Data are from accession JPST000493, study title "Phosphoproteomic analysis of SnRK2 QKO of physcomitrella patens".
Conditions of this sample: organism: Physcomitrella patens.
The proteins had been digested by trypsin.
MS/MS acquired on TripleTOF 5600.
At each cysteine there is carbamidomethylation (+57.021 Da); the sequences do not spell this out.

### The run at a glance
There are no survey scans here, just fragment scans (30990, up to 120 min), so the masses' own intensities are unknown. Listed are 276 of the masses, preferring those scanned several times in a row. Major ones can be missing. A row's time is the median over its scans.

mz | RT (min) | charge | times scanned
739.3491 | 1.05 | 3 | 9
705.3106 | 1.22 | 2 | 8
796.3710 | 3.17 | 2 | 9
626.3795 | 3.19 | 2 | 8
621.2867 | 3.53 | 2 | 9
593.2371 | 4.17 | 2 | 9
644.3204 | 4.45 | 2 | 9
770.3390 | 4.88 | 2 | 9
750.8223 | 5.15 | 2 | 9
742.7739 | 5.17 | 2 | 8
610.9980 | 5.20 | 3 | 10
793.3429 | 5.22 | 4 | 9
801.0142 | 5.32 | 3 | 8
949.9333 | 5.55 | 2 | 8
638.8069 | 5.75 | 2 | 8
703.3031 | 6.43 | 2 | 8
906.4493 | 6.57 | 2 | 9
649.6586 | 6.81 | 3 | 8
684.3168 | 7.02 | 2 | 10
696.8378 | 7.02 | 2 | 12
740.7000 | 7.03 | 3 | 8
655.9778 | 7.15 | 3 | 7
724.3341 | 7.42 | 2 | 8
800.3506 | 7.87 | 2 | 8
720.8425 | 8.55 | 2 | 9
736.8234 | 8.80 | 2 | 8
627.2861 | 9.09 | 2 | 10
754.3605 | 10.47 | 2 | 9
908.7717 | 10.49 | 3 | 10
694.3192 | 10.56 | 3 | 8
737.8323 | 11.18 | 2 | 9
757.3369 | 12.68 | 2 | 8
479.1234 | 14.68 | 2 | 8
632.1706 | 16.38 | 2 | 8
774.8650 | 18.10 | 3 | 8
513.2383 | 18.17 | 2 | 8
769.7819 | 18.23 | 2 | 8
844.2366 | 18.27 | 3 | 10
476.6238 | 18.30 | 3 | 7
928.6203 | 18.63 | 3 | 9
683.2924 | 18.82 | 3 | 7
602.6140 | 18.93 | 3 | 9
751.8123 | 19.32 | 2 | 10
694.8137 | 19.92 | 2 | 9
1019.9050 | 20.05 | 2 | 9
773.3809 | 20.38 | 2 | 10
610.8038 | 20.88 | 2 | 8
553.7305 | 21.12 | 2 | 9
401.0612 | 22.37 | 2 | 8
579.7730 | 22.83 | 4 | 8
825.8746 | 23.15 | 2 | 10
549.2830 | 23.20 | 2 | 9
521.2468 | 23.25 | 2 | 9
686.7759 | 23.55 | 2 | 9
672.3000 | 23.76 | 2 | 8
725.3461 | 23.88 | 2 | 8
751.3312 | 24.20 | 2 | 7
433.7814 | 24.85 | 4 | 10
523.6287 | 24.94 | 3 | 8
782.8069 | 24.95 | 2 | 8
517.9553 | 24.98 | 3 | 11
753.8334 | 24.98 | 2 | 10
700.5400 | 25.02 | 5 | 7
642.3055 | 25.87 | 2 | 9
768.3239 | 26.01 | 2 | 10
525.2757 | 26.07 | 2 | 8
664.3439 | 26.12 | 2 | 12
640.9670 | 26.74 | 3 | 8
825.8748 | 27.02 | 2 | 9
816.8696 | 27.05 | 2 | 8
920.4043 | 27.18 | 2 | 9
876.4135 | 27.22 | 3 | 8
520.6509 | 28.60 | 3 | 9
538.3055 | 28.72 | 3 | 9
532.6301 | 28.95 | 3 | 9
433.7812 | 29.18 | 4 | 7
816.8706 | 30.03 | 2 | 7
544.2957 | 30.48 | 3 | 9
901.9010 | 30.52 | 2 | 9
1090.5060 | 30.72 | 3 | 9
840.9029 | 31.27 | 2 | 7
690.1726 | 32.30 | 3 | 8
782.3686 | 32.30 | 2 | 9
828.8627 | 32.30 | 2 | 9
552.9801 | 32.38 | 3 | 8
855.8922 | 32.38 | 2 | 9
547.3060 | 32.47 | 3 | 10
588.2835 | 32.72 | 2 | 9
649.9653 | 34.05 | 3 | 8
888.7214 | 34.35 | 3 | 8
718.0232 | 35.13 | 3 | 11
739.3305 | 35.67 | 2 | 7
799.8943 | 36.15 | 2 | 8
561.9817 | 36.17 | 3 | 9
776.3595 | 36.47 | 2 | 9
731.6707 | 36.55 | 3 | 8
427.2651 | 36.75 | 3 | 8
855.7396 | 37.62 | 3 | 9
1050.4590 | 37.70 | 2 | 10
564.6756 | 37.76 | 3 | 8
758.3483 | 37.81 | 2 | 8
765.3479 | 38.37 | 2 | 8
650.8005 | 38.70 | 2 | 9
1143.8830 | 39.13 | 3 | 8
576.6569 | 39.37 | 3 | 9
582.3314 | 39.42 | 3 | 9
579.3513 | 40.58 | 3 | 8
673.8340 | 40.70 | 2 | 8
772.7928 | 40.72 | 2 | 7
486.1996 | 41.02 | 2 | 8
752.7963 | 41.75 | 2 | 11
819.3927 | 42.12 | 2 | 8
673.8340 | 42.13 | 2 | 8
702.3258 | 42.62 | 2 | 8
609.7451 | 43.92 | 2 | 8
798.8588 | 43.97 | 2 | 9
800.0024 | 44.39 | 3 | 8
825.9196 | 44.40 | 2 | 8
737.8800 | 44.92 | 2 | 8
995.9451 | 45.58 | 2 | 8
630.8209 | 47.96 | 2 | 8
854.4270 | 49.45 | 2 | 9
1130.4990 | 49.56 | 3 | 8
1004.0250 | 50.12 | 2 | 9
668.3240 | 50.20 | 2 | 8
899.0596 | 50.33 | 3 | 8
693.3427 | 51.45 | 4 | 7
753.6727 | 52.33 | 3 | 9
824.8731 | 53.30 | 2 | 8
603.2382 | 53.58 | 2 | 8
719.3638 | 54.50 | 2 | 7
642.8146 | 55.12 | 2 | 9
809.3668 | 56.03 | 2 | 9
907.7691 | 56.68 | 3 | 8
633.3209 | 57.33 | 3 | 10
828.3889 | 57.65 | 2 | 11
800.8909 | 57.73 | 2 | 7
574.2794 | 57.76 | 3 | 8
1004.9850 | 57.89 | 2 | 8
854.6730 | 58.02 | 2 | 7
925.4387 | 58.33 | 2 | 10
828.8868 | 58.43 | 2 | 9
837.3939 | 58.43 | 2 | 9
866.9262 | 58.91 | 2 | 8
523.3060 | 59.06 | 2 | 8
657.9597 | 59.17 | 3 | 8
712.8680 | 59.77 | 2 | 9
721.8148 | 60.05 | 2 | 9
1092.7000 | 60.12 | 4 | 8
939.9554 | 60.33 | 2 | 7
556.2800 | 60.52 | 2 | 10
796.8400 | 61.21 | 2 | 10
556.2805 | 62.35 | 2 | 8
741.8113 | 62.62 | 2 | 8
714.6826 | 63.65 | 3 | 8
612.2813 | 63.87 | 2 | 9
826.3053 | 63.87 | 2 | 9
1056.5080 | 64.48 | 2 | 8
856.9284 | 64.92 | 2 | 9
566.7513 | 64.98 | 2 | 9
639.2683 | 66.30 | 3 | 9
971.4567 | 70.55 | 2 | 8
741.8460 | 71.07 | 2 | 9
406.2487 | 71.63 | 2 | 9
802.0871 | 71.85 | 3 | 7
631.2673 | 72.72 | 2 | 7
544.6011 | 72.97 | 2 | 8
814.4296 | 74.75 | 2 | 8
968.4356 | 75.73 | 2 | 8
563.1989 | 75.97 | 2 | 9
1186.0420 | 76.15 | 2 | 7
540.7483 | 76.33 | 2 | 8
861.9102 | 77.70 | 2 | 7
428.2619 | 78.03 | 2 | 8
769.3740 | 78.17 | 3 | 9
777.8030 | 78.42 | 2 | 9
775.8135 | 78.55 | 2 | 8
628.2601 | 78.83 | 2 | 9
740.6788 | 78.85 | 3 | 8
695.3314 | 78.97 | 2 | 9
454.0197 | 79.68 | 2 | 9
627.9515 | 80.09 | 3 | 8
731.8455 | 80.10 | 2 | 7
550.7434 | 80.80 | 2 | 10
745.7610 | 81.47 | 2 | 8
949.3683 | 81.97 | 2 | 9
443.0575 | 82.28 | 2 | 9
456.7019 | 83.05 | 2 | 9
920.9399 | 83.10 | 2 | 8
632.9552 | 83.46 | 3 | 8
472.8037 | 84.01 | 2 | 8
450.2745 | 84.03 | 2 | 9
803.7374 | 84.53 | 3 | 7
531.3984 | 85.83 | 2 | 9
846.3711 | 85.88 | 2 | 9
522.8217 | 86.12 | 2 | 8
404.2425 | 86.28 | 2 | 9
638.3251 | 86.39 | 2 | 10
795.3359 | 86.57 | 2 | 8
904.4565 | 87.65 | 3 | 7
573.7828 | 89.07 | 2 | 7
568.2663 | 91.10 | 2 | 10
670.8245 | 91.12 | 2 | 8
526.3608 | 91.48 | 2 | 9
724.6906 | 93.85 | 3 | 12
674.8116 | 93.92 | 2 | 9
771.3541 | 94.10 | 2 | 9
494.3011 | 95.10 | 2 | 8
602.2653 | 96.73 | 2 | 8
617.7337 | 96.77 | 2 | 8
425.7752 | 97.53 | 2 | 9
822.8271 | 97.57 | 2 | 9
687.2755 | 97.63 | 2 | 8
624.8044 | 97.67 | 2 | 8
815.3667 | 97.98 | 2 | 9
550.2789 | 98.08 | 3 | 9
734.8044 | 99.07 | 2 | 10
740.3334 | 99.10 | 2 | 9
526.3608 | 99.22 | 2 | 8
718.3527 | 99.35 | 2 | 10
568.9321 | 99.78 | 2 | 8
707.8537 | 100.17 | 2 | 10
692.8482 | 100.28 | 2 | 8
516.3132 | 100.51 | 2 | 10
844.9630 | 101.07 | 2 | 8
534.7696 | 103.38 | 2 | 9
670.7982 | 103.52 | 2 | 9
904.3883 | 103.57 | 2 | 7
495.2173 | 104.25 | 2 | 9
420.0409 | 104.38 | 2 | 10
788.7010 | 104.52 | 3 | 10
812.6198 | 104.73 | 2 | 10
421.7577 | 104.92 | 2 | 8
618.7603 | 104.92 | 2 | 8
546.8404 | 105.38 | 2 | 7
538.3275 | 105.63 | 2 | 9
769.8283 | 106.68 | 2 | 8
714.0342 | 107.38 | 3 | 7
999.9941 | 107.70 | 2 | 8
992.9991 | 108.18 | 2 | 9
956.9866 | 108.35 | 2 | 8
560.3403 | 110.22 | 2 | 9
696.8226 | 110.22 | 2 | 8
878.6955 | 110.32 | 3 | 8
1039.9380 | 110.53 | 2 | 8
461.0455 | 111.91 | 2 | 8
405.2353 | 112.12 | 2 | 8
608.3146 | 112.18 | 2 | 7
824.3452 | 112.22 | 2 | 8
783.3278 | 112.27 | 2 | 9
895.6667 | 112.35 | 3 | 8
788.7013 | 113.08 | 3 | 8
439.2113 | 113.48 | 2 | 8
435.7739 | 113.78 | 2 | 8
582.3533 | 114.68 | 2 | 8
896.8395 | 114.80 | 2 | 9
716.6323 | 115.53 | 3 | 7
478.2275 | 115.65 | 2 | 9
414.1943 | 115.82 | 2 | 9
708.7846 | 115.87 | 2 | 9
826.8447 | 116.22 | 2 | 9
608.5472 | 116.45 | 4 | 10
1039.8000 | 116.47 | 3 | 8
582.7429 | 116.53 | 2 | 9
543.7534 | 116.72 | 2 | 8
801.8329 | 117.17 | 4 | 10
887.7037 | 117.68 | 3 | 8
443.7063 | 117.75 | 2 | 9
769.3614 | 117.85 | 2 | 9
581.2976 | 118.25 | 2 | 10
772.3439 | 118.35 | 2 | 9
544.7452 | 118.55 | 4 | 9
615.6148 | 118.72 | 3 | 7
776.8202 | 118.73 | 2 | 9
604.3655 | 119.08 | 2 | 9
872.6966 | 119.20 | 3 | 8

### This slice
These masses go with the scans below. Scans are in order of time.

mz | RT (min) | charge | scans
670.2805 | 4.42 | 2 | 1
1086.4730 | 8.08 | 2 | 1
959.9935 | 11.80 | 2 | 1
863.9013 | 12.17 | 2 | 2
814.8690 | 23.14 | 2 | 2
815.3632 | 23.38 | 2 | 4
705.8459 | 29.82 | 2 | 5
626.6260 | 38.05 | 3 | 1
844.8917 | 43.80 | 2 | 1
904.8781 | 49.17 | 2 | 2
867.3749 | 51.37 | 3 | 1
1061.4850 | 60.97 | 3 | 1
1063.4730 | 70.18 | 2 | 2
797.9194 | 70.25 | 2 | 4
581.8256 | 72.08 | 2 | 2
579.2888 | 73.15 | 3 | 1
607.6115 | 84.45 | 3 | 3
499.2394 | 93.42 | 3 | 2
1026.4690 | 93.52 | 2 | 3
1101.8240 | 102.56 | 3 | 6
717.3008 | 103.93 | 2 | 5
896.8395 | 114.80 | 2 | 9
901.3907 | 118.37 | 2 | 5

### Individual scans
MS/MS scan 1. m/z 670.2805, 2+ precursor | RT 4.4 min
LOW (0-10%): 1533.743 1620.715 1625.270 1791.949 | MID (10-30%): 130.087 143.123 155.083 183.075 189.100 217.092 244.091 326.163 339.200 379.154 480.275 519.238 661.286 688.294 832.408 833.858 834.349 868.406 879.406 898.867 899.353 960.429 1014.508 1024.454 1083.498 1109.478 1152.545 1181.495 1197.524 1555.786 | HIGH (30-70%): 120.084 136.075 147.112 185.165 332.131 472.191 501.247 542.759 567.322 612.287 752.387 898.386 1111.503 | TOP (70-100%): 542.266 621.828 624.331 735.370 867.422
Annotated peaks:
m/z 147.112: y1 +K
m/z 480.275: y4 +SFV
m/z 567.322: y5 +S
m/z 624.331: y6 +G
m/z 752.387: y7 +Q
m/z 867.422: y8 +D
m/z 1014.508: y9 +F
m/z 1181.495: y10 +S[+79.9663]
m/z 130.087: y1-NH3
m/z 735.370: y7-NH3
m/z 1083.498: y10-H3PO4
m/z 542.266: y10-H3PO4^2
m/z 661.286: p-H2O^2
m/z 244.091: int(DQ)
Best match: ASS[+79.9663]FDQGSSFVK (confidence 95%)

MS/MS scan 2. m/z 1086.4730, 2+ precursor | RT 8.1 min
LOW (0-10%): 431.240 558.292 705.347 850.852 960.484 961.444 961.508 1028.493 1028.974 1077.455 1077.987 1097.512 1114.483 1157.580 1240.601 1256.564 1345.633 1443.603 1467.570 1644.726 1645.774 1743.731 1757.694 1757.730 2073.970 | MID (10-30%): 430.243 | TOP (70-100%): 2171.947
Annotated peaks:
m/z 430.243: y4
m/z 558.292: y5 +Q
m/z 960.484: y9
m/z 1443.603: y13
m/z 850.852: y15^2 +PC
m/z 1757.730: y16 +G
m/z 1467.570: b14
m/z 1157.580: y11-H3PO4
m/z 1345.633: y13-H3PO4
m/z 1114.483: b11-H3PO4
m/z 1644.726: b16-H3PO4
m/z 1077.455: p-H2O^2
Best match: IATEGPCSTS[+79.9663]QPSAFQPSAR (confidence 70%) / IATEGPCS[+79.9663]TSQPSAFQPSAR (confidence 10%) / IATEGPCST[+79.9663]SQPSAFQPSAR (confidence 10%)

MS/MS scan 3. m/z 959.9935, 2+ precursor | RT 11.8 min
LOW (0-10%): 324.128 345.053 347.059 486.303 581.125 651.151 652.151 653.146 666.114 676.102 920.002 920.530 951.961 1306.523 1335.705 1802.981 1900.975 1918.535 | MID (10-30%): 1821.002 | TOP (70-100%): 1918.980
Annotated peaks:
m/z 486.303: y4
m/z 1335.705: b14-H3PO4
m/z 1918.980: p
Best match: NSSATVTAPLRPAS[+79.9663]PLTR (confidence 45%) / none of these (confidence 55%)

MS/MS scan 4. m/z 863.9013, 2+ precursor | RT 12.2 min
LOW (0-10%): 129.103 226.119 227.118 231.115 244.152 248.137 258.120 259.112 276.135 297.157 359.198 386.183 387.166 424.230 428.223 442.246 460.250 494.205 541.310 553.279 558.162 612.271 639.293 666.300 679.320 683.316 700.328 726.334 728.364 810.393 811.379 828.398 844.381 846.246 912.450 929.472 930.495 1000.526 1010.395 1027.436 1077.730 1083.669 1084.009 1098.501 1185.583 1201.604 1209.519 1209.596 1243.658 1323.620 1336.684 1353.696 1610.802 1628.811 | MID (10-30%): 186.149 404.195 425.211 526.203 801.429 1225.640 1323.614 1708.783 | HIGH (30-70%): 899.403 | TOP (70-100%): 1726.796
Annotated peaks:
m/z 526.203: y4
m/z 639.293: y5 +I
m/z 899.403: y7 +PY
m/z 1098.501: y9 +AQ
m/z 1323.614: y11 +PQ
m/z 726.334: y12^2 +Q
m/z 276.135: b2 +QF
m/z 404.195: b3 +Q
m/z 828.398: b7
m/z 1201.604: b10 +PYI
m/z 428.223: y4-H3PO4
m/z 541.310: y5-H3PO4
m/z 801.429: y7-H3PO4
m/z 1000.526: y9-H3PO4
m/z 1209.519: y10-NH3
m/z 1225.640: y11-H3PO4
m/z 1353.696: y12-H3PO4
m/z 258.120: b2-H2O
m/z 259.112: b2-NH3
m/z 386.183: b3-H2O
m/z 387.166: b3-NH3
m/z 612.271: b5-NH3
m/z 683.316: b6-NH3
m/z 810.393: b7-H2O
m/z 811.379: b7-NH3
m/z 248.137: a2
m/z 1726.796: p
m/z 226.119: int(QP)
m/z 297.157: int(PQA)
Best match: QFQPQAQPYIS[+79.9663]PSR (confidence 95%)

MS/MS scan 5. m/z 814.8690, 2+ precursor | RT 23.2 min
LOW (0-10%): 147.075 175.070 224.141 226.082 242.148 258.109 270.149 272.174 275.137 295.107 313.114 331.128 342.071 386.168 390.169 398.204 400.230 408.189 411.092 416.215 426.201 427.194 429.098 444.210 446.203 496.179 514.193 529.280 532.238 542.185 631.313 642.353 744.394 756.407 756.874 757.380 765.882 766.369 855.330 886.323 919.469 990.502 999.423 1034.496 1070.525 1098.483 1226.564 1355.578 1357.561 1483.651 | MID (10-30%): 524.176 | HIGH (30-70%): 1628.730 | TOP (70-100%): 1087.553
Annotated peaks:
m/z 272.174: y2 +PR
m/z 400.230: y3 +Q
m/z 529.280: y4 +E
m/z 642.353: y5 +L
m/z 756.407: y6 +N
m/z 919.469: y7 +Y
m/z 990.502: y8 +A
m/z 1087.553: y9 +P
m/z 175.070: b2 +SS
m/z 342.071: b3 +S[+79.9663]
m/z 429.098: b4 +S
m/z 542.185: b5 +I
m/z 1357.561: b12
m/z 1070.525: y9-NH3
m/z 331.128: b4-H3PO4
m/z 411.092: b4-H2O
m/z 444.210: b5-H3PO4
m/z 524.176: b5-H2O
m/z 855.330: b8-H2O
m/z 147.075: a2
m/z 514.193: a5
m/z 765.882: p-H3PO4^2
m/z 1628.730: p
m/z 258.109: int(EQ)
m/z 446.203: int(PAYN)
Best match: SSS[+79.9663]SIPAYNLEQPR (confidence 70%) / S[+79.9663]SSSIPAYNLEQPR (confidence 15%) / SS[+79.9663]SSIPAYNLEQPR (confidence 10%)

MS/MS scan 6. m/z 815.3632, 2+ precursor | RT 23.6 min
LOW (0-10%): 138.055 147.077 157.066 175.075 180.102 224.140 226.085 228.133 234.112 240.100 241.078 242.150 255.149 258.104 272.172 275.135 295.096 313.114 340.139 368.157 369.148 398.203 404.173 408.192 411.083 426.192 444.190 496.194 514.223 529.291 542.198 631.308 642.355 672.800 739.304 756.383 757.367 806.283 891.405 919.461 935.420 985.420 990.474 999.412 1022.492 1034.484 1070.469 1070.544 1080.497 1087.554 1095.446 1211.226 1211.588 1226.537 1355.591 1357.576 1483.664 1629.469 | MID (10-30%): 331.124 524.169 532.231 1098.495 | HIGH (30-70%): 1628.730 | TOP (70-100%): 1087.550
Annotated peaks:
m/z 272.172: y2 +PR
m/z 642.355: y5 +LEQ
m/z 919.461: y7 +YN
m/z 1087.554: y9 +PA
m/z 1357.576: b12
m/z 255.149: y2-NH3
m/z 1070.544: y9-NH3
m/z 331.124: b4-H3PO4
m/z 524.169: b5-H2O
m/z 147.077: a2
m/z 234.112: a3
m/z 1628.730: p
Best match: SSSS[+79.9663]IPAYNLEQPR with an M+1 precursor (confidence 15%) / S[+79.9663]SSSIPAYNLEQPR with an M+1 precursor (confidence 15%) / SSS[+79.9663]SIPAYNLEQPR with an M+1 precursor (confidence 10%) / none of these (confidence 60%)

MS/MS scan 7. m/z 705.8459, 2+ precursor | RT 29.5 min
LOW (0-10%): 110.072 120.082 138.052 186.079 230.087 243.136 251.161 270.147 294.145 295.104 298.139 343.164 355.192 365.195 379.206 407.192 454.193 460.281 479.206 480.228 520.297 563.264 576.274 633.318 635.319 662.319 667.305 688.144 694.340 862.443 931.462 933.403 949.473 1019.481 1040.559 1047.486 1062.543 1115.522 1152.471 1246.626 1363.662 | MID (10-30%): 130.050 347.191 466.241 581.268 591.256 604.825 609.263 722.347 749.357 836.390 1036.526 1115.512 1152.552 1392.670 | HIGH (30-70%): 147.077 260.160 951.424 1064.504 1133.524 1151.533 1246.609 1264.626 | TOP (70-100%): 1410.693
Annotated peaks: no assignments
Best match: unassigned

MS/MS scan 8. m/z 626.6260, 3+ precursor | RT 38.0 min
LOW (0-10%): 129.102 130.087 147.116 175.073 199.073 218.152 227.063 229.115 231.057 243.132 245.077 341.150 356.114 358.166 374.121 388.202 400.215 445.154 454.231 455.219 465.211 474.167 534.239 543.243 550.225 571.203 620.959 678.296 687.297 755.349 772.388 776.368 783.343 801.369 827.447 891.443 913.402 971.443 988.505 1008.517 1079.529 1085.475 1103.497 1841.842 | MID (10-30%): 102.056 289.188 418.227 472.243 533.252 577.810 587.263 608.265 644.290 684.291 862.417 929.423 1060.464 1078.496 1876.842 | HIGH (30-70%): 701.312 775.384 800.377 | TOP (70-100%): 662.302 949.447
Annotated peaks:
m/z 147.116: y1 +K
m/z 218.152: y2 +A
m/z 289.188: y3 +A
m/z 418.227: y4 +E
m/z 533.252: y5 +D
m/z 662.302: y6 +E
m/z 775.384: y7 +L
m/z 388.202: y7^2
m/z 862.417: y8 +S
m/z 949.447: y9 +S
m/z 1078.496: y10 +E
m/z 231.057: b2 +DD
m/z 472.243: b4 +KI
m/z 587.263: b5 +D
m/z 701.312: b6 +N
m/z 800.377: b7 +V
m/z 929.423: b8 +E
m/z 465.211: b8^2
m/z 1103.497: b10 +SS
m/z 129.102: y1-H2O
m/z 130.087: y1-NH3
m/z 400.215: y4-H2O
m/z 644.290: y6-H2O
m/z 1060.464: y10-H2O
m/z 341.150: b3-H2O
m/z 454.231: b4-H2O
m/z 455.219: b4-NH3
m/z 684.291: b6-NH3
m/z 783.343: b7-NH3
m/z 1085.475: b10-H2O
m/z 543.243: b10-H2O^2
m/z 772.388: a7
m/z 620.959: p-NH3^3
m/z 175.073: int(SS)
m/z 245.077: int(ED)
m/z 374.121: int(EDE)
m/z 102.056: imm E
Best match: DDKIDNVESSLEDEAAK (confidence 99%)

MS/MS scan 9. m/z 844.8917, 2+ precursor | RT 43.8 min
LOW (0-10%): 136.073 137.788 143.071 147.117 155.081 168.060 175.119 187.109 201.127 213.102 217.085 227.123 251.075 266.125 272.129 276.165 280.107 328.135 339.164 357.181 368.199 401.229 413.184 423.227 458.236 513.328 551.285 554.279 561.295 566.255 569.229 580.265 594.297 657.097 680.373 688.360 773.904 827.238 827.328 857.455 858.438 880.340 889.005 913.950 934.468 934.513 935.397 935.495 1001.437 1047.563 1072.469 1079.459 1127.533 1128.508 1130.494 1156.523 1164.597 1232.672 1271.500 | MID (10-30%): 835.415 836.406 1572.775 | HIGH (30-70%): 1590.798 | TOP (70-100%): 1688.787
Annotated peaks:
m/z 175.119: y1 +R
m/z 276.165: y2 +T
m/z 423.227: y3 +F
m/z 551.285: y4 +Q
m/z 688.360: y5 +H
m/z 835.415: y6 +F
m/z 934.468: y7 +V
m/z 1047.563: y8 +L
m/z 1232.672: y10 +GQ
m/z 1001.437: b9
m/z 272.129: b3-H3PO4
Best match: S[+79.9663]TTSGQLVFHQFTR (confidence 55%) / ST[+79.9663]TSGQLVFHQFTR (confidence 20%) / STT[+79.9663]SGQLVFHQFTR (confidence 15%) / STTS[+79.9663]GQLVFHQFTR (confidence 10%)

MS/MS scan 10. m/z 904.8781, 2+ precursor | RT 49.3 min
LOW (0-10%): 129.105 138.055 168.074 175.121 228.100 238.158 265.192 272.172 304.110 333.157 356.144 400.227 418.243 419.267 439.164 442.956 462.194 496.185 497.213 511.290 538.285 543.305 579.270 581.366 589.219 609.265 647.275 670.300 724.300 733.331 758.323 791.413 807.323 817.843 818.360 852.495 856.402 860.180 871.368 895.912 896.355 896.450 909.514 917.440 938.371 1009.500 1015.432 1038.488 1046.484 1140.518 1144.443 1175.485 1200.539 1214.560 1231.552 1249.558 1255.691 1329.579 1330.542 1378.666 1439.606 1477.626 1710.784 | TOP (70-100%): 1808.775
Annotated peaks:
m/z 175.121: y1 +R
m/z 272.172: y2 +P
m/z 439.164: y3 +S[+79.9663]
m/z 496.185: y4 +G
m/z 609.265: y5 +L
m/z 724.300: y6 +D
m/z 871.368: y7 +F
m/z 1015.432: y9 +GS
m/z 817.843: y15^2
m/z 938.371: b10
m/z 511.290: y5-H3PO4
m/z 917.440: y9-H3PO4
m/z 1046.484: y10-H3PO4
m/z 1231.552: y12-H3PO4
m/z 1378.666: y13-H3PO4
m/z 733.331: y14-H3PO4^2
m/z 228.100: b3-H2O
m/z 462.194: b5-H2O
m/z 647.275: b7-H2O
m/z 1439.606: b15-H3PO4
m/z 896.355: p-NH3^2
m/z 333.157: int(FGQ)
Best match: SSASFGQEGSFDLGS[+79.9663]PR (confidence 99%)

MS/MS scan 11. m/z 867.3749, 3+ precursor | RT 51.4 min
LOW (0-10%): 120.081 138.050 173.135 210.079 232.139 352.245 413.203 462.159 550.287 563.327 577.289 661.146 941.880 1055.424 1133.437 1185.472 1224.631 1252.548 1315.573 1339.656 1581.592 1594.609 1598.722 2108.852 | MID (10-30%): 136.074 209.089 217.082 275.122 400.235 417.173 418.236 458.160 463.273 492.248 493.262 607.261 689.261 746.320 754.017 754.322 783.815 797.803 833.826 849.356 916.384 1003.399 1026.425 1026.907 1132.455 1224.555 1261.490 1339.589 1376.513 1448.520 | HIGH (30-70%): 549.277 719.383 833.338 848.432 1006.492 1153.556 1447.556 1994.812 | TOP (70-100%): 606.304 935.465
Annotated peaks:
m/z 232.139: y2 +GR
m/z 492.248: y4 +PY
m/z 549.277: y5 +G
m/z 606.304: y6 +G
m/z 719.383: y7 +L
m/z 848.432: y8 +E
m/z 935.465: y9 +S
m/z 1006.492: y10 +A
m/z 1153.556: y11 +F
m/z 577.289: y11^2
m/z 275.122: b2 +HH
m/z 916.384: b8
m/z 1003.399: b9 +S
m/z 1132.455: b10 +E
m/z 1261.490: b11 +E
m/z 1376.513: b12 +D
m/z 1447.556: b13 +A
m/z 1594.609: b14 +F
m/z 797.803: b14^2
m/z 833.338: b15^2 +A
m/z 1994.812: b18 +SEL
m/z 1026.425: b19^2 +G
m/z 2108.852: b20 +G
m/z 217.082: int(SE)
m/z 120.081: imm F
m/z 136.074: imm Y
Best match: HHGYNSGYSEEDAFASELGGPYGR (confidence 99%)

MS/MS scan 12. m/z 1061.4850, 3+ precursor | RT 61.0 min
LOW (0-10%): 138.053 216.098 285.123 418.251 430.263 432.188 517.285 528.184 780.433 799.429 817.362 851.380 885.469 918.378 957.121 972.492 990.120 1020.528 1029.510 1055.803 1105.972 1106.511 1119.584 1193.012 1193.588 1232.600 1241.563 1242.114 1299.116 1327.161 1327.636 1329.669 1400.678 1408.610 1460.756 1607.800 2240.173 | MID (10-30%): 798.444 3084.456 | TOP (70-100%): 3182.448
Annotated peaks:
m/z 430.263: y4
m/z 798.444: y8
m/z 885.469: y9 +S
m/z 972.492: y10 +S
m/z 1119.584: y11 +F
m/z 1460.756: y14 +NNL
m/z 1607.800: y15 +F
m/z 1327.161: y28^2
m/z 1400.678: y29^2 +F
m/z 216.098: b2 +SQ
m/z 1105.972: b22^2
m/z 1193.012: b24^2 +SS
m/z 780.433: y8-H2O
m/z 1329.669: y13-NH3
m/z 1232.600: y25-H2O^2
m/z 285.123: b3-H3PO4
m/z 432.188: b4-H3PO4
m/z 1055.803: p-NH3^3
m/z 3182.448: p
Best match: SQS[+79.9663]FGGGGGGATVHSHAFNNLFSSPPSSPVSK (confidence 80%) / S[+79.9663]QSFGGGGGGATVHSHAFNNLFSSPPSSPVSK (confidence 10%) / none of these (confidence 10%)

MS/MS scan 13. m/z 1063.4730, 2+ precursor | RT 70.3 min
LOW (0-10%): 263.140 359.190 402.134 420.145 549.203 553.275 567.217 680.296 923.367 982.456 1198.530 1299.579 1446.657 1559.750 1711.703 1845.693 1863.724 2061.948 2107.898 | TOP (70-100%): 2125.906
Annotated peaks:
m/z 359.190: y3 +PDK
m/z 553.275: y5 +GH
m/z 982.456: y9
m/z 1198.530: y11 +SE
m/z 1299.579: y12 +T
m/z 1446.657: y13 +F
m/z 1559.750: y14 +L
m/z 420.145: b3 +[+42.0106]-M[+15.9949]ET
m/z 567.217: b4 +F
m/z 680.296: b5 +L
m/z 402.134: b3-H2O
m/z 549.203: b4-H2O
Best match: [+42.0106]-M[+15.9949]ETFLFTSESVNEGHPDK (confidence 90%)

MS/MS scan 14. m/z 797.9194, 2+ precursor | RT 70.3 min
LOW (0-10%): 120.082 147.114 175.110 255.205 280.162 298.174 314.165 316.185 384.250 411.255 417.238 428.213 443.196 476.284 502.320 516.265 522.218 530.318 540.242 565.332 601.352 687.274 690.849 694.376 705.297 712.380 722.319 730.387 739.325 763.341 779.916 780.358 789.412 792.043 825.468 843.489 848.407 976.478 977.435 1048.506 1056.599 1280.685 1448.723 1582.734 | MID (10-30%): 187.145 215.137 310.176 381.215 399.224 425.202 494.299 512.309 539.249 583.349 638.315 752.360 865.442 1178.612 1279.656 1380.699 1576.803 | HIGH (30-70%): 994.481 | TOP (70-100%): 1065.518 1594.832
Annotated peaks:
m/z 147.114: y1 +K
m/z 310.176: y2 +Y
m/z 425.202: y3 +D
m/z 539.249: y4 +N
m/z 638.315: y5 +V
m/z 752.360: y6 +N
m/z 865.442: y7 +L
m/z 994.481: y8 +E
m/z 1065.518: y9 +A
m/z 1178.612: y10 +L
m/z 1279.656: y11 +T
m/z 1380.699: y12 +T
m/z 690.849: y12^2
m/z 215.137: b2 +TL
m/z 316.185: b3 +T
m/z 417.238: b4 +T
m/z 530.318: b5 +L
m/z 601.352: b6 +A
m/z 730.387: b7 +E
m/z 843.489: b8 +L
m/z 1056.599: b10 +NV
m/z 1448.723: b13 +NDY
m/z 522.218: y4-NH3
m/z 848.407: y7-NH3
m/z 976.478: y8-H2O
m/z 1048.506: y9-NH3
m/z 298.174: b3-H2O
m/z 399.224: b4-H2O
m/z 512.309: b5-H2O
m/z 583.349: b6-H2O
m/z 712.380: b7-H2O
m/z 825.468: b8-H2O
m/z 187.145: a2
m/z 502.320: a5
m/z 789.412: p-NH3^2
m/z 1594.832: p
m/z 428.213: int(AELN)
Best match: TLTTLAELNVNDYK (confidence 99%)

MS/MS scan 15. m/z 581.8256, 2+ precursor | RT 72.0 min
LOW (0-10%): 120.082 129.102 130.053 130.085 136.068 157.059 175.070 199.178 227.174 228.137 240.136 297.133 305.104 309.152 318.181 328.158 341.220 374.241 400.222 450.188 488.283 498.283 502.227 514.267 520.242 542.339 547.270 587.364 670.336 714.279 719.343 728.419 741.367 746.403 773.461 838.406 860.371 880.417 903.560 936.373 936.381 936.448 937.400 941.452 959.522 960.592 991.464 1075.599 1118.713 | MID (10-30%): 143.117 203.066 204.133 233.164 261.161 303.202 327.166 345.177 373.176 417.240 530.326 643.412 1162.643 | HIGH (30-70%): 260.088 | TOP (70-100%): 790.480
Annotated peaks:
m/z 204.133: y2 +GK
m/z 303.202: y3 +V
m/z 417.240: y4 +N
m/z 530.326: y5 +I
m/z 643.412: y6 +I
m/z 790.480: y7 +F
m/z 903.560: y8 +I
m/z 960.592: y9 +G
m/z 1075.599: y10 +D
m/z 203.066: b2 +SD
m/z 260.088: b3 +G
m/z 373.176: b4 +I
m/z 520.242: b5 +F
m/z 746.403: b7 +II
m/z 959.522: b9 +NV
m/z 129.102: y1-H2O
m/z 130.085: y1-NH3
m/z 400.222: y4-NH3
m/z 773.461: y7-NH3
m/z 502.227: b5-H2O
m/z 175.070: a2
m/z 345.177: a4
m/z 1162.643: p
m/z 227.174: int(II)
m/z 233.164: int(IF-CO)
m/z 261.161: int(IF)
m/z 318.181: int(GIF)
m/z 341.220: int(IIN)
m/z 374.241: int(IFI)
m/z 488.283: int(FIIN)
m/z 120.082: imm F
Best match: SDGIFIINVGK (confidence 99%)

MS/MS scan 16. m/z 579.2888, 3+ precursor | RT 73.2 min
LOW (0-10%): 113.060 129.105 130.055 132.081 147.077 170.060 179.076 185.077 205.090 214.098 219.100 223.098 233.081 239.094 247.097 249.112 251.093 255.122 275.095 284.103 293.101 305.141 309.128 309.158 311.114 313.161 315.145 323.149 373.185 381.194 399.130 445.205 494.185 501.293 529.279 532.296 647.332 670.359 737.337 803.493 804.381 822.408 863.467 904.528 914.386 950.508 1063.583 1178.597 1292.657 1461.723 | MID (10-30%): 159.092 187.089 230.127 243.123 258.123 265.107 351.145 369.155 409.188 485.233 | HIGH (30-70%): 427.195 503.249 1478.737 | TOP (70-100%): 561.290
Annotated peaks:
m/z 863.467: y7
m/z 950.508: y8 +S
m/z 1063.583: y9 +I
m/z 532.296: y9^2
m/z 1178.597: y10 +D
m/z 1292.657: y11 +N
m/z 1478.737: y12 +W
m/z 258.123: b2 +AW
m/z 1461.723: y12-NH3
m/z 230.127: a2
m/z 159.092: imm W
Best match: AWWNDISSRPTFQK (confidence 80%) / none of these (confidence 20%)

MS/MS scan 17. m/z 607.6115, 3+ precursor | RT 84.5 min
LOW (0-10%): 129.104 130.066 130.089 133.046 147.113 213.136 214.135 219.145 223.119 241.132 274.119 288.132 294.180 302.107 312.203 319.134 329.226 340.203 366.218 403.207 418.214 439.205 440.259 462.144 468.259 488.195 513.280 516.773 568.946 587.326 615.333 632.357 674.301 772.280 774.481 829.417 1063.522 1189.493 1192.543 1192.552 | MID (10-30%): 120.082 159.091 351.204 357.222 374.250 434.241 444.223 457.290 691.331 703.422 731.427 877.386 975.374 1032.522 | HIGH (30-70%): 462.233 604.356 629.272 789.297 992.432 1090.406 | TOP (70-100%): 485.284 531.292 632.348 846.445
Annotated peaks:
m/z 147.113: y1 +K
m/z 294.180: y2 +F
m/z 351.204: y3 +G
m/z 629.272: y5 +PT[+79.9663]
m/z 789.297: y6 +C
m/z 975.374: y7 +W
m/z 488.195: y7^2
m/z 1090.406: y8 +D
m/z 1189.493: y9 +V
m/z 357.222: b3 +RTV
m/z 485.284: b4 +Q
m/z 632.348: b5 +F
m/z 731.427: b6 +V
m/z 366.218: b6^2
m/z 846.445: b7 +D
m/z 1032.522: b8 +W
m/z 516.773: b8^2
m/z 1192.552: b9 +C
m/z 129.104: y1-H2O
m/z 434.241: y4-H3PO4
m/z 531.292: y5-H3PO4
m/z 691.331: y6-H3PO4
m/z 772.280: y6-NH3
m/z 877.386: y7-H3PO4
m/z 439.205: y7-H3PO4^2
m/z 992.432: y8-H3PO4
m/z 241.132: b2-NH3
m/z 340.203: b3-NH3
m/z 468.259: b4-NH3
m/z 615.333: b5-NH3
m/z 829.417: b7-NH3
m/z 329.226: a3
m/z 457.290: a4
m/z 604.356: a5
m/z 703.422: a6
m/z 462.144: int(DWC)
m/z 120.082: imm F
m/z 159.091: imm W
Best match: RTVQFVDWCPT[+79.9663]GFK (confidence 55%) / RSIQFVDWCPT[+79.9663]GFK (confidence 45%)

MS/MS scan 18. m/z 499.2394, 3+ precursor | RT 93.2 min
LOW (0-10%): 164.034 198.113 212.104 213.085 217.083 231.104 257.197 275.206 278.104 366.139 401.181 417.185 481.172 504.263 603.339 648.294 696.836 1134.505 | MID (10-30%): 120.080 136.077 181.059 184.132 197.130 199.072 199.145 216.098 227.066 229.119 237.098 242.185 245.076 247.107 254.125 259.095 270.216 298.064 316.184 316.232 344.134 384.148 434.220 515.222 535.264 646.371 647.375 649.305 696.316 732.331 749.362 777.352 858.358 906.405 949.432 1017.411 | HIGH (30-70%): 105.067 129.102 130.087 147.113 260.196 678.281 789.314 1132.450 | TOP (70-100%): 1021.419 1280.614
Annotated peaks:
m/z 147.113: y1 +K
m/z 260.196: y2 +L
m/z 504.263: y4 +ED
m/z 603.339: y5 +V
m/z 1280.614: y10
m/z 216.098: b2 +SQ
m/z 649.305: b5 +YNR
m/z 129.102: y1-H2O
m/z 130.087: y1-NH3
m/z 242.185: y2-H2O
m/z 696.316: y11-NH3^2
m/z 199.072: b2-NH3
m/z 401.181: int(RED)
m/z 515.222: int(NRED)
m/z 136.077: imm Y
Best match: SQYNREDVEDLK (confidence 99%)

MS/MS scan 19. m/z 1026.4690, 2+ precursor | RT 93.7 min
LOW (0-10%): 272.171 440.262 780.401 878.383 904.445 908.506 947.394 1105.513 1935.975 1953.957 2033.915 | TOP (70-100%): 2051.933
Annotated peaks:
m/z 272.171: y2 +PR
m/z 440.262: y4 +PA
m/z 878.383: y8
m/z 947.394: b10
m/z 780.401: y8-H3PO4
m/z 2051.933: p
Best match: EDSSAAAVTDVKPSSS[+79.9663]PAPR (confidence 60%) / EDSSAAAVTDVKPSS[+79.9663]SPAPR (confidence 15%) / EDSSAAAVTDVKPS[+79.9663]SSPAPR (confidence 15%)

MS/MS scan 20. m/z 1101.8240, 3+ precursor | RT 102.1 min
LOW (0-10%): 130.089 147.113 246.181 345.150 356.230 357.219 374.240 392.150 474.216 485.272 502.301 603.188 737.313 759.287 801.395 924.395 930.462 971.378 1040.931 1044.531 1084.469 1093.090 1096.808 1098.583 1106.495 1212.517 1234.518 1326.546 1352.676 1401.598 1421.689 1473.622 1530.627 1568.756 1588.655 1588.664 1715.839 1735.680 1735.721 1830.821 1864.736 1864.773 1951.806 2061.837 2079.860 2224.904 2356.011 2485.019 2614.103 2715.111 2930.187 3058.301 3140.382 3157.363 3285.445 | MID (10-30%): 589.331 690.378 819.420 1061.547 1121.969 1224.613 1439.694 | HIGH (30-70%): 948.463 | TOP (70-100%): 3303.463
Annotated peaks:
m/z 147.113: y1 +K
m/z 246.181: y2 +V
m/z 374.240: y3 +Q
m/z 502.301: y4 +Q
m/z 589.331: y5 +S
m/z 690.378: y6 +T
m/z 819.420: y7 +E
m/z 948.463: y8 +E
m/z 1061.547: y9 +L
m/z 1224.613: y10 +Y
m/z 1352.676: y11 +Q
m/z 1439.694: y12 +S
m/z 1568.756: y13 +E
m/z 1715.839: y14 +F
m/z 1830.821: y15 +D
m/z 603.188: b5
m/z 759.287: b6 +R
m/z 971.378: b8 +PD
m/z 1084.469: b9 +L
m/z 1212.517: b10 +Q
m/z 1326.546: b11 +N
m/z 1473.622: b12 +F
m/z 737.313: b12^2
m/z 1588.655: b13 +D
m/z 1735.721: b14 +F
m/z 1864.773: b15 +E
m/z 1951.806: b16 +S
m/z 2079.860: b17 +Q
m/z 1121.969: b18^2 +Y
m/z 2356.011: b19 +L
m/z 2485.019: b20 +E
m/z 2614.103: b21 +E
m/z 2715.111: b22 +T
m/z 1401.598: b23^2 +S
m/z 2930.187: b24 +Q
m/z 3058.301: b25 +Q
m/z 3157.363: b26 +V
m/z 356.230: y3-H2O
m/z 357.219: y3-NH3
m/z 485.272: y4-NH3
m/z 801.395: y7-H2O
m/z 930.462: y8-H2O
m/z 1044.531: y9-NH3
m/z 1421.689: y12-H2O
m/z 2061.837: b17-H2O
m/z 2224.904: b18-H2O
m/z 1234.518: b20-NH3^2
m/z 3140.382: b26-NH3
m/z 3303.463: p
Best match: DNDEERPDLQNFDFESQYLEETSQQVK (confidence 99%)

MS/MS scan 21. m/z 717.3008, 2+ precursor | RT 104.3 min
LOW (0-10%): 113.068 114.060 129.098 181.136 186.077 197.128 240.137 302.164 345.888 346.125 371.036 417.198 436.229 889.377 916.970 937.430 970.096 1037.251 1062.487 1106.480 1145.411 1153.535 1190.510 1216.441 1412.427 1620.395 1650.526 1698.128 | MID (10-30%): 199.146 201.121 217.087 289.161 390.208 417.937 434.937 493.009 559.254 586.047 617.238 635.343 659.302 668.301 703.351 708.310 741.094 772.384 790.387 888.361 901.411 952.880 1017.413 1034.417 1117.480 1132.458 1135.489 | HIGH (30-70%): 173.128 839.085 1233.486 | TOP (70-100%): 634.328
Annotated peaks:
m/z 289.161: y2 +NR
m/z 436.229: y3 +F
m/z 634.328: y5 +PT
m/z 888.361: y7 +SS[+79.9663]
m/z 1017.413: y8 +E
m/z 1233.486: y10 +TD
m/z 617.238: y10^2
m/z 201.121: b2 +SI
m/z 417.198: b4 +TD
m/z 703.351: y6-H3PO4
m/z 790.387: y7-H3PO4
m/z 1135.489: y10-H3PO4
m/z 1216.441: y10-NH3
m/z 173.128: a2
m/z 668.301: p-H3PO4^2
m/z 346.125: int(TDE)
Best match: SITDESS[+79.9663]PTFNR (confidence 98%)

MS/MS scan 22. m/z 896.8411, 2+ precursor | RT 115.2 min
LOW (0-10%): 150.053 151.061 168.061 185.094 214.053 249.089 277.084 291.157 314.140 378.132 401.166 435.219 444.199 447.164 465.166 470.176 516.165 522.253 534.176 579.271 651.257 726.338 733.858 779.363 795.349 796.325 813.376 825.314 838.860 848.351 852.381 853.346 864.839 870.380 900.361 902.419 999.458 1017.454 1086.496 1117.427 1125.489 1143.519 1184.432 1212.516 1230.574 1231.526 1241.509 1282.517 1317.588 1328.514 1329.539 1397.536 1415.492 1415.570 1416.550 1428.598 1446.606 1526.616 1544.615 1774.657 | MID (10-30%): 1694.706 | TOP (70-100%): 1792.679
Annotated peaks:
m/z 435.219: y5
m/z 522.253: y6 +S
m/z 579.271: y7 +G
m/z 726.338: y8 +F
m/z 813.376: y9 +S
m/z 870.380: y10 +G
m/z 1017.454: y11 +F
m/z 1328.514: y14 +SGS[+79.9663]
m/z 1415.570: y15 +S
m/z 1544.615: y16 +E
m/z 249.089: b2 +TM[+15.9949]
m/z 378.132: b3 +E
m/z 465.166: b4 +S
m/z 795.349: y9-H2O
m/z 852.381: y10-H2O
m/z 999.458: y11-H2O
m/z 1086.496: y12-H3PO4
m/z 1143.519: y13-H3PO4
m/z 1317.588: y15-H3PO4
m/z 1397.536: y15-H2O
m/z 1446.606: y16-H3PO4
m/z 185.094: b2-CH4SO
m/z 401.166: b4-CH4SO
m/z 534.176: b5-H2O
m/z 825.314: b8-H3PO4
m/z 864.839: p-CH4SO^2
m/z 1792.679: p
Best match: TM[+15.9949]ESSGS[+79.9663]FGSFGSSGGSK (confidence 90%) / TM[+15.9949]ESS[+79.9663]GSFGSFGSSGGSK (confidence 5%)

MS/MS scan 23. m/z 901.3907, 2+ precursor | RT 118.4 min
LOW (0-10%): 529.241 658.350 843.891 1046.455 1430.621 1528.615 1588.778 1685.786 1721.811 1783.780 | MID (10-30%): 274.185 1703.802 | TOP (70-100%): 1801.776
Annotated peaks:
m/z 274.185: y2 +VR
m/z 658.350: y6
m/z 843.891: y15^2
m/z 529.241: b5
m/z 1528.615: b14
m/z 1588.778: y15-H3PO4
m/z 1046.455: b10-H3PO4
m/z 1430.621: b14-H3PO4
Best match: DAARDEFTAS[+79.9663]PTADVR (confidence 80%) / DAARDEFT[+79.9663]ASPTADVR (confidence 5%)

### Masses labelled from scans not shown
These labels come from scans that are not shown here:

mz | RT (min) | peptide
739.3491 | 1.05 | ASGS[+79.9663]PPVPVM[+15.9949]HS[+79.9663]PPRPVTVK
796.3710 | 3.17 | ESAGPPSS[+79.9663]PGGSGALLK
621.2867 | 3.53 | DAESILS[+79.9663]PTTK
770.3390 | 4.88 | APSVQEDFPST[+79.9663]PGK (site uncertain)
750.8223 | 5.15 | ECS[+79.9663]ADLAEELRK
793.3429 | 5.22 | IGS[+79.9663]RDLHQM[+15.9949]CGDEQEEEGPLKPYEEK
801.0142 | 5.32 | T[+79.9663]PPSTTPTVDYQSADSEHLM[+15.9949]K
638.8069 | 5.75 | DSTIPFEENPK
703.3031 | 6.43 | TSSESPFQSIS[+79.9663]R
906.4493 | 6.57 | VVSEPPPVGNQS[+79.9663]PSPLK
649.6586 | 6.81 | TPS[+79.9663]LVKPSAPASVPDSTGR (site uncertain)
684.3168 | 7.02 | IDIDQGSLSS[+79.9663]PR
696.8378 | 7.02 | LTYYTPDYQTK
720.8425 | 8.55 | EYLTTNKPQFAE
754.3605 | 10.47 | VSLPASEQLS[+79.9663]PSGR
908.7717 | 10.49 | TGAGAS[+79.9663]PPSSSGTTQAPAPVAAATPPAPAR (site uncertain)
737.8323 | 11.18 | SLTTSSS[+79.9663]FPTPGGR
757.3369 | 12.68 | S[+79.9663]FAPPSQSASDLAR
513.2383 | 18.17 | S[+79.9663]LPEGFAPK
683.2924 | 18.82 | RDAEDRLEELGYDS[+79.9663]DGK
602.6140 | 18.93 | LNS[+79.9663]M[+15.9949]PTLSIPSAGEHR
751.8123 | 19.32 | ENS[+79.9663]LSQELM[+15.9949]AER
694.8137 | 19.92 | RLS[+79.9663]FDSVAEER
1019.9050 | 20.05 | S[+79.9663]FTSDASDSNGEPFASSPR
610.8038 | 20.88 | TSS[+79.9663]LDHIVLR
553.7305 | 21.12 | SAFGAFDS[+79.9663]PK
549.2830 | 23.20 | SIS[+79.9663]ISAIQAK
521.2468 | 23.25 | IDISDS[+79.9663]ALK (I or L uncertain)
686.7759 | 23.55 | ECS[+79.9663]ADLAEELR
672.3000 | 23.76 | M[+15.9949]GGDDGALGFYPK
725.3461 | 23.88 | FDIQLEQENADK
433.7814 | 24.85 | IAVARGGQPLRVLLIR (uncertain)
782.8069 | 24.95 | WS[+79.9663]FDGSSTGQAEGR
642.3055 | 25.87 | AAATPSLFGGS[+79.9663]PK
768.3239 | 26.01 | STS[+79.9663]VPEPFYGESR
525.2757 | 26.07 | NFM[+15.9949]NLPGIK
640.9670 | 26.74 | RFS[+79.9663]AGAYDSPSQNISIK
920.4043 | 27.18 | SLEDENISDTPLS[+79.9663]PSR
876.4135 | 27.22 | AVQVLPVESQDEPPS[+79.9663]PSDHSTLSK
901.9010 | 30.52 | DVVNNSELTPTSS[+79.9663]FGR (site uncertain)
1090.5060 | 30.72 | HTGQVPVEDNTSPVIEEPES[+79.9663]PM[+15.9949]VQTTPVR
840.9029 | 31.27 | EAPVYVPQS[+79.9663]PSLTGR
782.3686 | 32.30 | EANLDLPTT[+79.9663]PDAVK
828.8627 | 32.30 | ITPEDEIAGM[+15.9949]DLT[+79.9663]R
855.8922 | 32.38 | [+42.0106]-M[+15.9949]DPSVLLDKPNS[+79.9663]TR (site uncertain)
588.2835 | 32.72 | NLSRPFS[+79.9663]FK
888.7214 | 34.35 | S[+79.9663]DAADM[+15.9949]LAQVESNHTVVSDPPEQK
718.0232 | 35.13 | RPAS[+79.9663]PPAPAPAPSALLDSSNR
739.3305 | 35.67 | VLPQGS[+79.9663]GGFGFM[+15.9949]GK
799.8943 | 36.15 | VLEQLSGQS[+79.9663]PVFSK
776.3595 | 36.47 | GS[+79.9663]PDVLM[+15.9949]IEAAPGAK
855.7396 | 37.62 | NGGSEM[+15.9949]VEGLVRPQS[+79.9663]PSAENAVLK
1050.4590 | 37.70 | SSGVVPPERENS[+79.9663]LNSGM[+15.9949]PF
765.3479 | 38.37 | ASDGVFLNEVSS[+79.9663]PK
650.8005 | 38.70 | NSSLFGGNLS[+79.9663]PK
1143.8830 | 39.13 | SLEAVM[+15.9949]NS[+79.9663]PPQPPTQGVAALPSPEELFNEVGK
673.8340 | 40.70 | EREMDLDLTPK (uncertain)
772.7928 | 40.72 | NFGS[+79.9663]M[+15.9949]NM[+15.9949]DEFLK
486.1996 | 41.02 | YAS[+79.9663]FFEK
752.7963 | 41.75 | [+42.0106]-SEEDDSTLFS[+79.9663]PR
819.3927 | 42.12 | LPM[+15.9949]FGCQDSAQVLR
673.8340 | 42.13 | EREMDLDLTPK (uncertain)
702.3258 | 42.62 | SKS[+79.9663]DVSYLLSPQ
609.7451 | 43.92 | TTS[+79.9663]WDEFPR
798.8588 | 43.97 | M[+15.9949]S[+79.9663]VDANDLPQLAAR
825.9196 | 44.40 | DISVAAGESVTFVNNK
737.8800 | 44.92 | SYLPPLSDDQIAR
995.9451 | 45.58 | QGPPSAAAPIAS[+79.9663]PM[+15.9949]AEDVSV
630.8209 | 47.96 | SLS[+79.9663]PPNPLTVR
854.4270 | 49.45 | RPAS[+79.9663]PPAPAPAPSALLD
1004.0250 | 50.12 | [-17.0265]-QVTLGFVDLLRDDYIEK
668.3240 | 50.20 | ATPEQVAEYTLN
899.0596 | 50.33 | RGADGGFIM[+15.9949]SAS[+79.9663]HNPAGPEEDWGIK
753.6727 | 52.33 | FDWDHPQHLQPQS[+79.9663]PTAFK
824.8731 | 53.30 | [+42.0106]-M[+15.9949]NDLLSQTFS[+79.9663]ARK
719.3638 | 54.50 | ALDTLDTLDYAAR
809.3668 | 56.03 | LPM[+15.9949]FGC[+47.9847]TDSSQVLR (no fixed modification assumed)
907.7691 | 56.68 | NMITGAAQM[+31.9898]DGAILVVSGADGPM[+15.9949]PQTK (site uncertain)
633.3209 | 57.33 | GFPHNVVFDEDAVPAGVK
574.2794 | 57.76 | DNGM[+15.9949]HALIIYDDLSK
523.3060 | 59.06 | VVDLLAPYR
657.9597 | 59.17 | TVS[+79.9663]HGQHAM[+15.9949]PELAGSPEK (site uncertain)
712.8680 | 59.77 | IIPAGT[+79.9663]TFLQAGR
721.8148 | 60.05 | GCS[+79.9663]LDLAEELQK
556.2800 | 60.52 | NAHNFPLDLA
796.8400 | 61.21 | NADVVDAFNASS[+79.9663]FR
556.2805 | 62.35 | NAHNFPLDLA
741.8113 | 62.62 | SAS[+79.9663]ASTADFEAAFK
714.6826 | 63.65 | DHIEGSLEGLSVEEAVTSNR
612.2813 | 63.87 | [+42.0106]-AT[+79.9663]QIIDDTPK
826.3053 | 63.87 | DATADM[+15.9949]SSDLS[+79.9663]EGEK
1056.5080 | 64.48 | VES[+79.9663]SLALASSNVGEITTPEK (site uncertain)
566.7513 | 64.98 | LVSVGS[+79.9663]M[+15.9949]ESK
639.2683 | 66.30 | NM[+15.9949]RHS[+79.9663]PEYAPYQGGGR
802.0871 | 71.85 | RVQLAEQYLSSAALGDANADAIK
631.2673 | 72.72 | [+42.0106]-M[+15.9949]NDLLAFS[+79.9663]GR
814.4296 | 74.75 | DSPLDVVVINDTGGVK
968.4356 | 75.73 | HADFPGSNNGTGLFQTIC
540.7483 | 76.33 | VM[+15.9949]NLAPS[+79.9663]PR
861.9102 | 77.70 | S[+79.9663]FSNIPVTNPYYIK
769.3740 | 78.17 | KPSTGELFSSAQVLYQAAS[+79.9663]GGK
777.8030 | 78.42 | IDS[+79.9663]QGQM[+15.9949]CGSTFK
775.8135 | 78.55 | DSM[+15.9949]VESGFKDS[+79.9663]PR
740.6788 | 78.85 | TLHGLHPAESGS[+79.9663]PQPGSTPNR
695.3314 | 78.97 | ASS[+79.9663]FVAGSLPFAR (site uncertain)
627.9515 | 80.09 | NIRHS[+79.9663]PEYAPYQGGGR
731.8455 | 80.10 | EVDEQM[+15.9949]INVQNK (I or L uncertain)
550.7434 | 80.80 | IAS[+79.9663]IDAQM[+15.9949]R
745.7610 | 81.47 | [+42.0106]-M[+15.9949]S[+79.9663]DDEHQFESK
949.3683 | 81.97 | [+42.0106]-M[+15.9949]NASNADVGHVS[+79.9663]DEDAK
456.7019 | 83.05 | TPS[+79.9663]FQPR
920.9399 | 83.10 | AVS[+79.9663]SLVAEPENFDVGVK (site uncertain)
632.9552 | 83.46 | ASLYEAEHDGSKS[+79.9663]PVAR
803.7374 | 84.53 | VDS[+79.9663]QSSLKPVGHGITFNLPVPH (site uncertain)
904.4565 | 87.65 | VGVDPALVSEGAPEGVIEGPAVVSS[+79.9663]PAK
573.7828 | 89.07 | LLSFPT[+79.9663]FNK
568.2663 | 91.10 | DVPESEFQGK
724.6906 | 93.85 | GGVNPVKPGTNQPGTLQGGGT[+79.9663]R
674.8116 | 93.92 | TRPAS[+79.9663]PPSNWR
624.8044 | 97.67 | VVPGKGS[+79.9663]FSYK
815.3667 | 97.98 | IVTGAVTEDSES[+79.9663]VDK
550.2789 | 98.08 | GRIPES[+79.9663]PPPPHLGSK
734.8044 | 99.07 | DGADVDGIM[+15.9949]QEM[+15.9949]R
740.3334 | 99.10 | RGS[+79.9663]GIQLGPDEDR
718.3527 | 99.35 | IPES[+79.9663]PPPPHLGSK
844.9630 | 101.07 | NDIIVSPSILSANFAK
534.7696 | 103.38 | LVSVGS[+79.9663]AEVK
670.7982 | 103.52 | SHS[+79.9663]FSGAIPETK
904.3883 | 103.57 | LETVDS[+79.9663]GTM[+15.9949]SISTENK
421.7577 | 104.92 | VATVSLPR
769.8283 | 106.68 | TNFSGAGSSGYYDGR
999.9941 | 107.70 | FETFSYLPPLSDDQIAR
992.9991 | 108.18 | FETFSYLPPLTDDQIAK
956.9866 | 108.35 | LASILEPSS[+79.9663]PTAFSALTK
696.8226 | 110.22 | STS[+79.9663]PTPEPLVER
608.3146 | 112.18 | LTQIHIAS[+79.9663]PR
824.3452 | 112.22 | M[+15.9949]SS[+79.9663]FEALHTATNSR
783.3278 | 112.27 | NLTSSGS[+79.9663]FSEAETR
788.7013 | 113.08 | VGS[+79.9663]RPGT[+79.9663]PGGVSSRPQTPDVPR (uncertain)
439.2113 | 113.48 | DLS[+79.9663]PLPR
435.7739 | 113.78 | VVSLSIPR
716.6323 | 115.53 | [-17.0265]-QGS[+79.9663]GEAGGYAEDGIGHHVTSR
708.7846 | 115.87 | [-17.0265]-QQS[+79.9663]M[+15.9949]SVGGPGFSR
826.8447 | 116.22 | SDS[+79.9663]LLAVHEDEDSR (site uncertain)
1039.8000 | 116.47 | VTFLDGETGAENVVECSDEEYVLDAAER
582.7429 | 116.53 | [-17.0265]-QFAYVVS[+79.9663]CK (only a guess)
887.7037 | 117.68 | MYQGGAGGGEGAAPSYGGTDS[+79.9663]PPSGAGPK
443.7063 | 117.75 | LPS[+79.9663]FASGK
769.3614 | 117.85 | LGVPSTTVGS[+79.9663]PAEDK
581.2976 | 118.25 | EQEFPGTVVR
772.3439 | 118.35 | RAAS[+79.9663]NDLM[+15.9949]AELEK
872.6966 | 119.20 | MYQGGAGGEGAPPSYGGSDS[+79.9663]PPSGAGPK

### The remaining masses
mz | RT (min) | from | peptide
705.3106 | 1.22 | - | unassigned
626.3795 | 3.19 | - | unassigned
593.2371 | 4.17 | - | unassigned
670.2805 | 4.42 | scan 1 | ASS[+79.9663]FDQGSSFVK
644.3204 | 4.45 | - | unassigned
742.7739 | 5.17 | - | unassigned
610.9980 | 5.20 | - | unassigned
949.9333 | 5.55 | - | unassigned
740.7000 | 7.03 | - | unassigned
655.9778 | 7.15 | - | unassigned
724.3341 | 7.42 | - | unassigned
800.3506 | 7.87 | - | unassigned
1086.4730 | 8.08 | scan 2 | IATEGPCSTS[+79.9663]QPSAFQPSAR (site uncertain)
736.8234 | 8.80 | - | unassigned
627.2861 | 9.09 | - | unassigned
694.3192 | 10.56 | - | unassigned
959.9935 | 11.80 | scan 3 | NSSATVTAPLRPAS[+79.9663]PLTR (only a guess)
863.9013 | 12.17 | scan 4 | QFQPQAQPYIS[+79.9663]PSR
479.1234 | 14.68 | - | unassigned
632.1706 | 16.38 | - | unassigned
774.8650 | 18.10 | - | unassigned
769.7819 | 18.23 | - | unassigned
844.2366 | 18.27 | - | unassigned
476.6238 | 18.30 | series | likely a PEG-type polymer or detergent, one of a series with steps of C2H4O
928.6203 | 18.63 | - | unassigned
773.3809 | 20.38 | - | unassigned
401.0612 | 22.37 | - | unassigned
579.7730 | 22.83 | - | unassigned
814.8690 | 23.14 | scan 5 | SSS[+79.9663]SIPAYNLEQPR (site uncertain)
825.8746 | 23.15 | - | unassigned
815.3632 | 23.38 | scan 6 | SSSS[+79.9663]IPAYNLEQPR with an M+1 precursor (only a guess)
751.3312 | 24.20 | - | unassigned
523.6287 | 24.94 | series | likely a PEG-type polymer or detergent, one of a series with steps of C2H4O
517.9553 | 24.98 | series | likely a PEG-type polymer or detergent, one of a series with steps of C2H4O
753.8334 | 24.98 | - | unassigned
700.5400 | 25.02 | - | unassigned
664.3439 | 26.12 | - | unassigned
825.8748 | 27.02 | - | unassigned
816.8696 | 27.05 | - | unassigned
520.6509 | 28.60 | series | likely a PEG-type polymer or detergent, one of a series with steps of C2H4O
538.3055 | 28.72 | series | likely a PEG-type polymer or detergent, one of a series with steps of C2H4O
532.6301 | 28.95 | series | likely a PEG-type polymer or detergent, one of a series with steps of C2H4O
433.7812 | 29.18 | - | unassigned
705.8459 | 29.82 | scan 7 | unassigned
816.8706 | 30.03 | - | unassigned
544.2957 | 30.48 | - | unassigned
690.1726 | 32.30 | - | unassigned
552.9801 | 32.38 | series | likely a PEG-type polymer or detergent, one of a series with steps of C2H4O
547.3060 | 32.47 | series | likely a PEG-type polymer or detergent, one of a series with steps of C2H4O
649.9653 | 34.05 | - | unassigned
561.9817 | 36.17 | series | likely a PEG-type polymer or detergent, one of a series with steps of C2H4O
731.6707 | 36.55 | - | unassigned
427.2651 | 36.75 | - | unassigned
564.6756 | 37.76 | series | likely a PEG-type polymer or detergent, one of a series with steps of C2H4O
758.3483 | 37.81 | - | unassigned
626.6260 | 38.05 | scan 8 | DDKIDNVESSLEDEAAK
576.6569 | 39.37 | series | likely a PEG-type polymer or detergent, one of a series with steps of C2H4O
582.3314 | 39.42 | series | likely a PEG-type polymer or detergent, one of a series with steps of C2H4O
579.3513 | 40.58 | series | likely a PEG-type polymer or detergent, one of a series with steps of C2H4O
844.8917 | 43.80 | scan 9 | S[+79.9663]TTSGQLVFHQFTR (site uncertain)
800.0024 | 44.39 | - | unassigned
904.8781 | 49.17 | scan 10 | SSASFGQEGSFDLGS[+79.9663]PR
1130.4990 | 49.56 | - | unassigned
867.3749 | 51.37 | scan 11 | HHGYNSGYSEEDAFASELGGPYGR
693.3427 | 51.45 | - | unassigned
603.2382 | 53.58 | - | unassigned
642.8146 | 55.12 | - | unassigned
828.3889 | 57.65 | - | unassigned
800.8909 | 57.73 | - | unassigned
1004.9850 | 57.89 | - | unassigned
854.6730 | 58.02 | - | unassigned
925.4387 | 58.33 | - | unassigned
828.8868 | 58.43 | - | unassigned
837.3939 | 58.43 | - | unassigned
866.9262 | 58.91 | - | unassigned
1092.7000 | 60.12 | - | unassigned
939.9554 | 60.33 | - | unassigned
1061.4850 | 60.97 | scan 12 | SQS[+79.9663]FGGGGGGATVHSHAFNNLFSSPPSSPVSK (site uncertain)
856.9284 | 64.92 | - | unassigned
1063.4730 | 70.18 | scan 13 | [+42.0106]-M[+15.9949]ETFLFTSESVNEGHPDK
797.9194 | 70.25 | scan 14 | TLTTLAELNVNDYK
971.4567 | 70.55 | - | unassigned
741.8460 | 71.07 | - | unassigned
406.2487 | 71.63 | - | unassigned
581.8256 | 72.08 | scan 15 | SDGIFIINVGK
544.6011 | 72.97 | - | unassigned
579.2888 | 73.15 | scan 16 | AWWNDISSRPTFQK (uncertain)
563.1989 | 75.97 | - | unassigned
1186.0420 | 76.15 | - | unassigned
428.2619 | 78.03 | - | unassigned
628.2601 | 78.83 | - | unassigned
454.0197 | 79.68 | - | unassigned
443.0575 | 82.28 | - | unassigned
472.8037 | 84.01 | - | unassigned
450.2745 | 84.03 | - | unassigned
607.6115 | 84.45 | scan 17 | RTVQFVDWCPT[+79.9663]GFK (uncertain)
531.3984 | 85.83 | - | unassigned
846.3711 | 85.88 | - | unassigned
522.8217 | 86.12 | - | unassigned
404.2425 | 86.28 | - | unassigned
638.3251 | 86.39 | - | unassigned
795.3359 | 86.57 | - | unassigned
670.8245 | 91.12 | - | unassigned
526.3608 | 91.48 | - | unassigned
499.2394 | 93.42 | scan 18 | SQYNREDVEDLK
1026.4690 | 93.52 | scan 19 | EDSSAAAVTDVKPSSS[+79.9663]PAPR (site uncertain)
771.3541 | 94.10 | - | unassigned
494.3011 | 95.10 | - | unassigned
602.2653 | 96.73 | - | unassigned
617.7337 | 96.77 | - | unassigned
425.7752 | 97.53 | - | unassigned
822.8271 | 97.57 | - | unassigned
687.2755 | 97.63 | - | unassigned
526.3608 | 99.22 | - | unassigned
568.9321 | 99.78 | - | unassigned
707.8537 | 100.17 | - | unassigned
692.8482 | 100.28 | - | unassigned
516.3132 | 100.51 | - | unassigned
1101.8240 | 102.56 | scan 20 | DNDEERPDLQNFDFESQYLEETSQQVK
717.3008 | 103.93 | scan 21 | SITDESS[+79.9663]PTFNR
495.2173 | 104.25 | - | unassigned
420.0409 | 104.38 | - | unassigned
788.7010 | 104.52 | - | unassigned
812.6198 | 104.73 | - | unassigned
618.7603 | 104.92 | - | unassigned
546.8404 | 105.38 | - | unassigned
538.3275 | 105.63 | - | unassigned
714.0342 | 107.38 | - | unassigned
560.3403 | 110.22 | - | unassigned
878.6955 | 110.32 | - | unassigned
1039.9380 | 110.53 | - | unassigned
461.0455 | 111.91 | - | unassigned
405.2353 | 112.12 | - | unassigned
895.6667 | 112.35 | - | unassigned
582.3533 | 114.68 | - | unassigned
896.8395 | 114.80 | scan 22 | TM[+15.9949]ESSGS[+79.9663]FGSFGSSGGSK (site uncertain)
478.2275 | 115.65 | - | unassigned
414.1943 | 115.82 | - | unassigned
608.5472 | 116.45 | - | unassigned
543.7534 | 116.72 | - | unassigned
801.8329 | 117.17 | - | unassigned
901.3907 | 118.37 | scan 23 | DAARDEFTAS[+79.9663]PTADVR (site uncertain)
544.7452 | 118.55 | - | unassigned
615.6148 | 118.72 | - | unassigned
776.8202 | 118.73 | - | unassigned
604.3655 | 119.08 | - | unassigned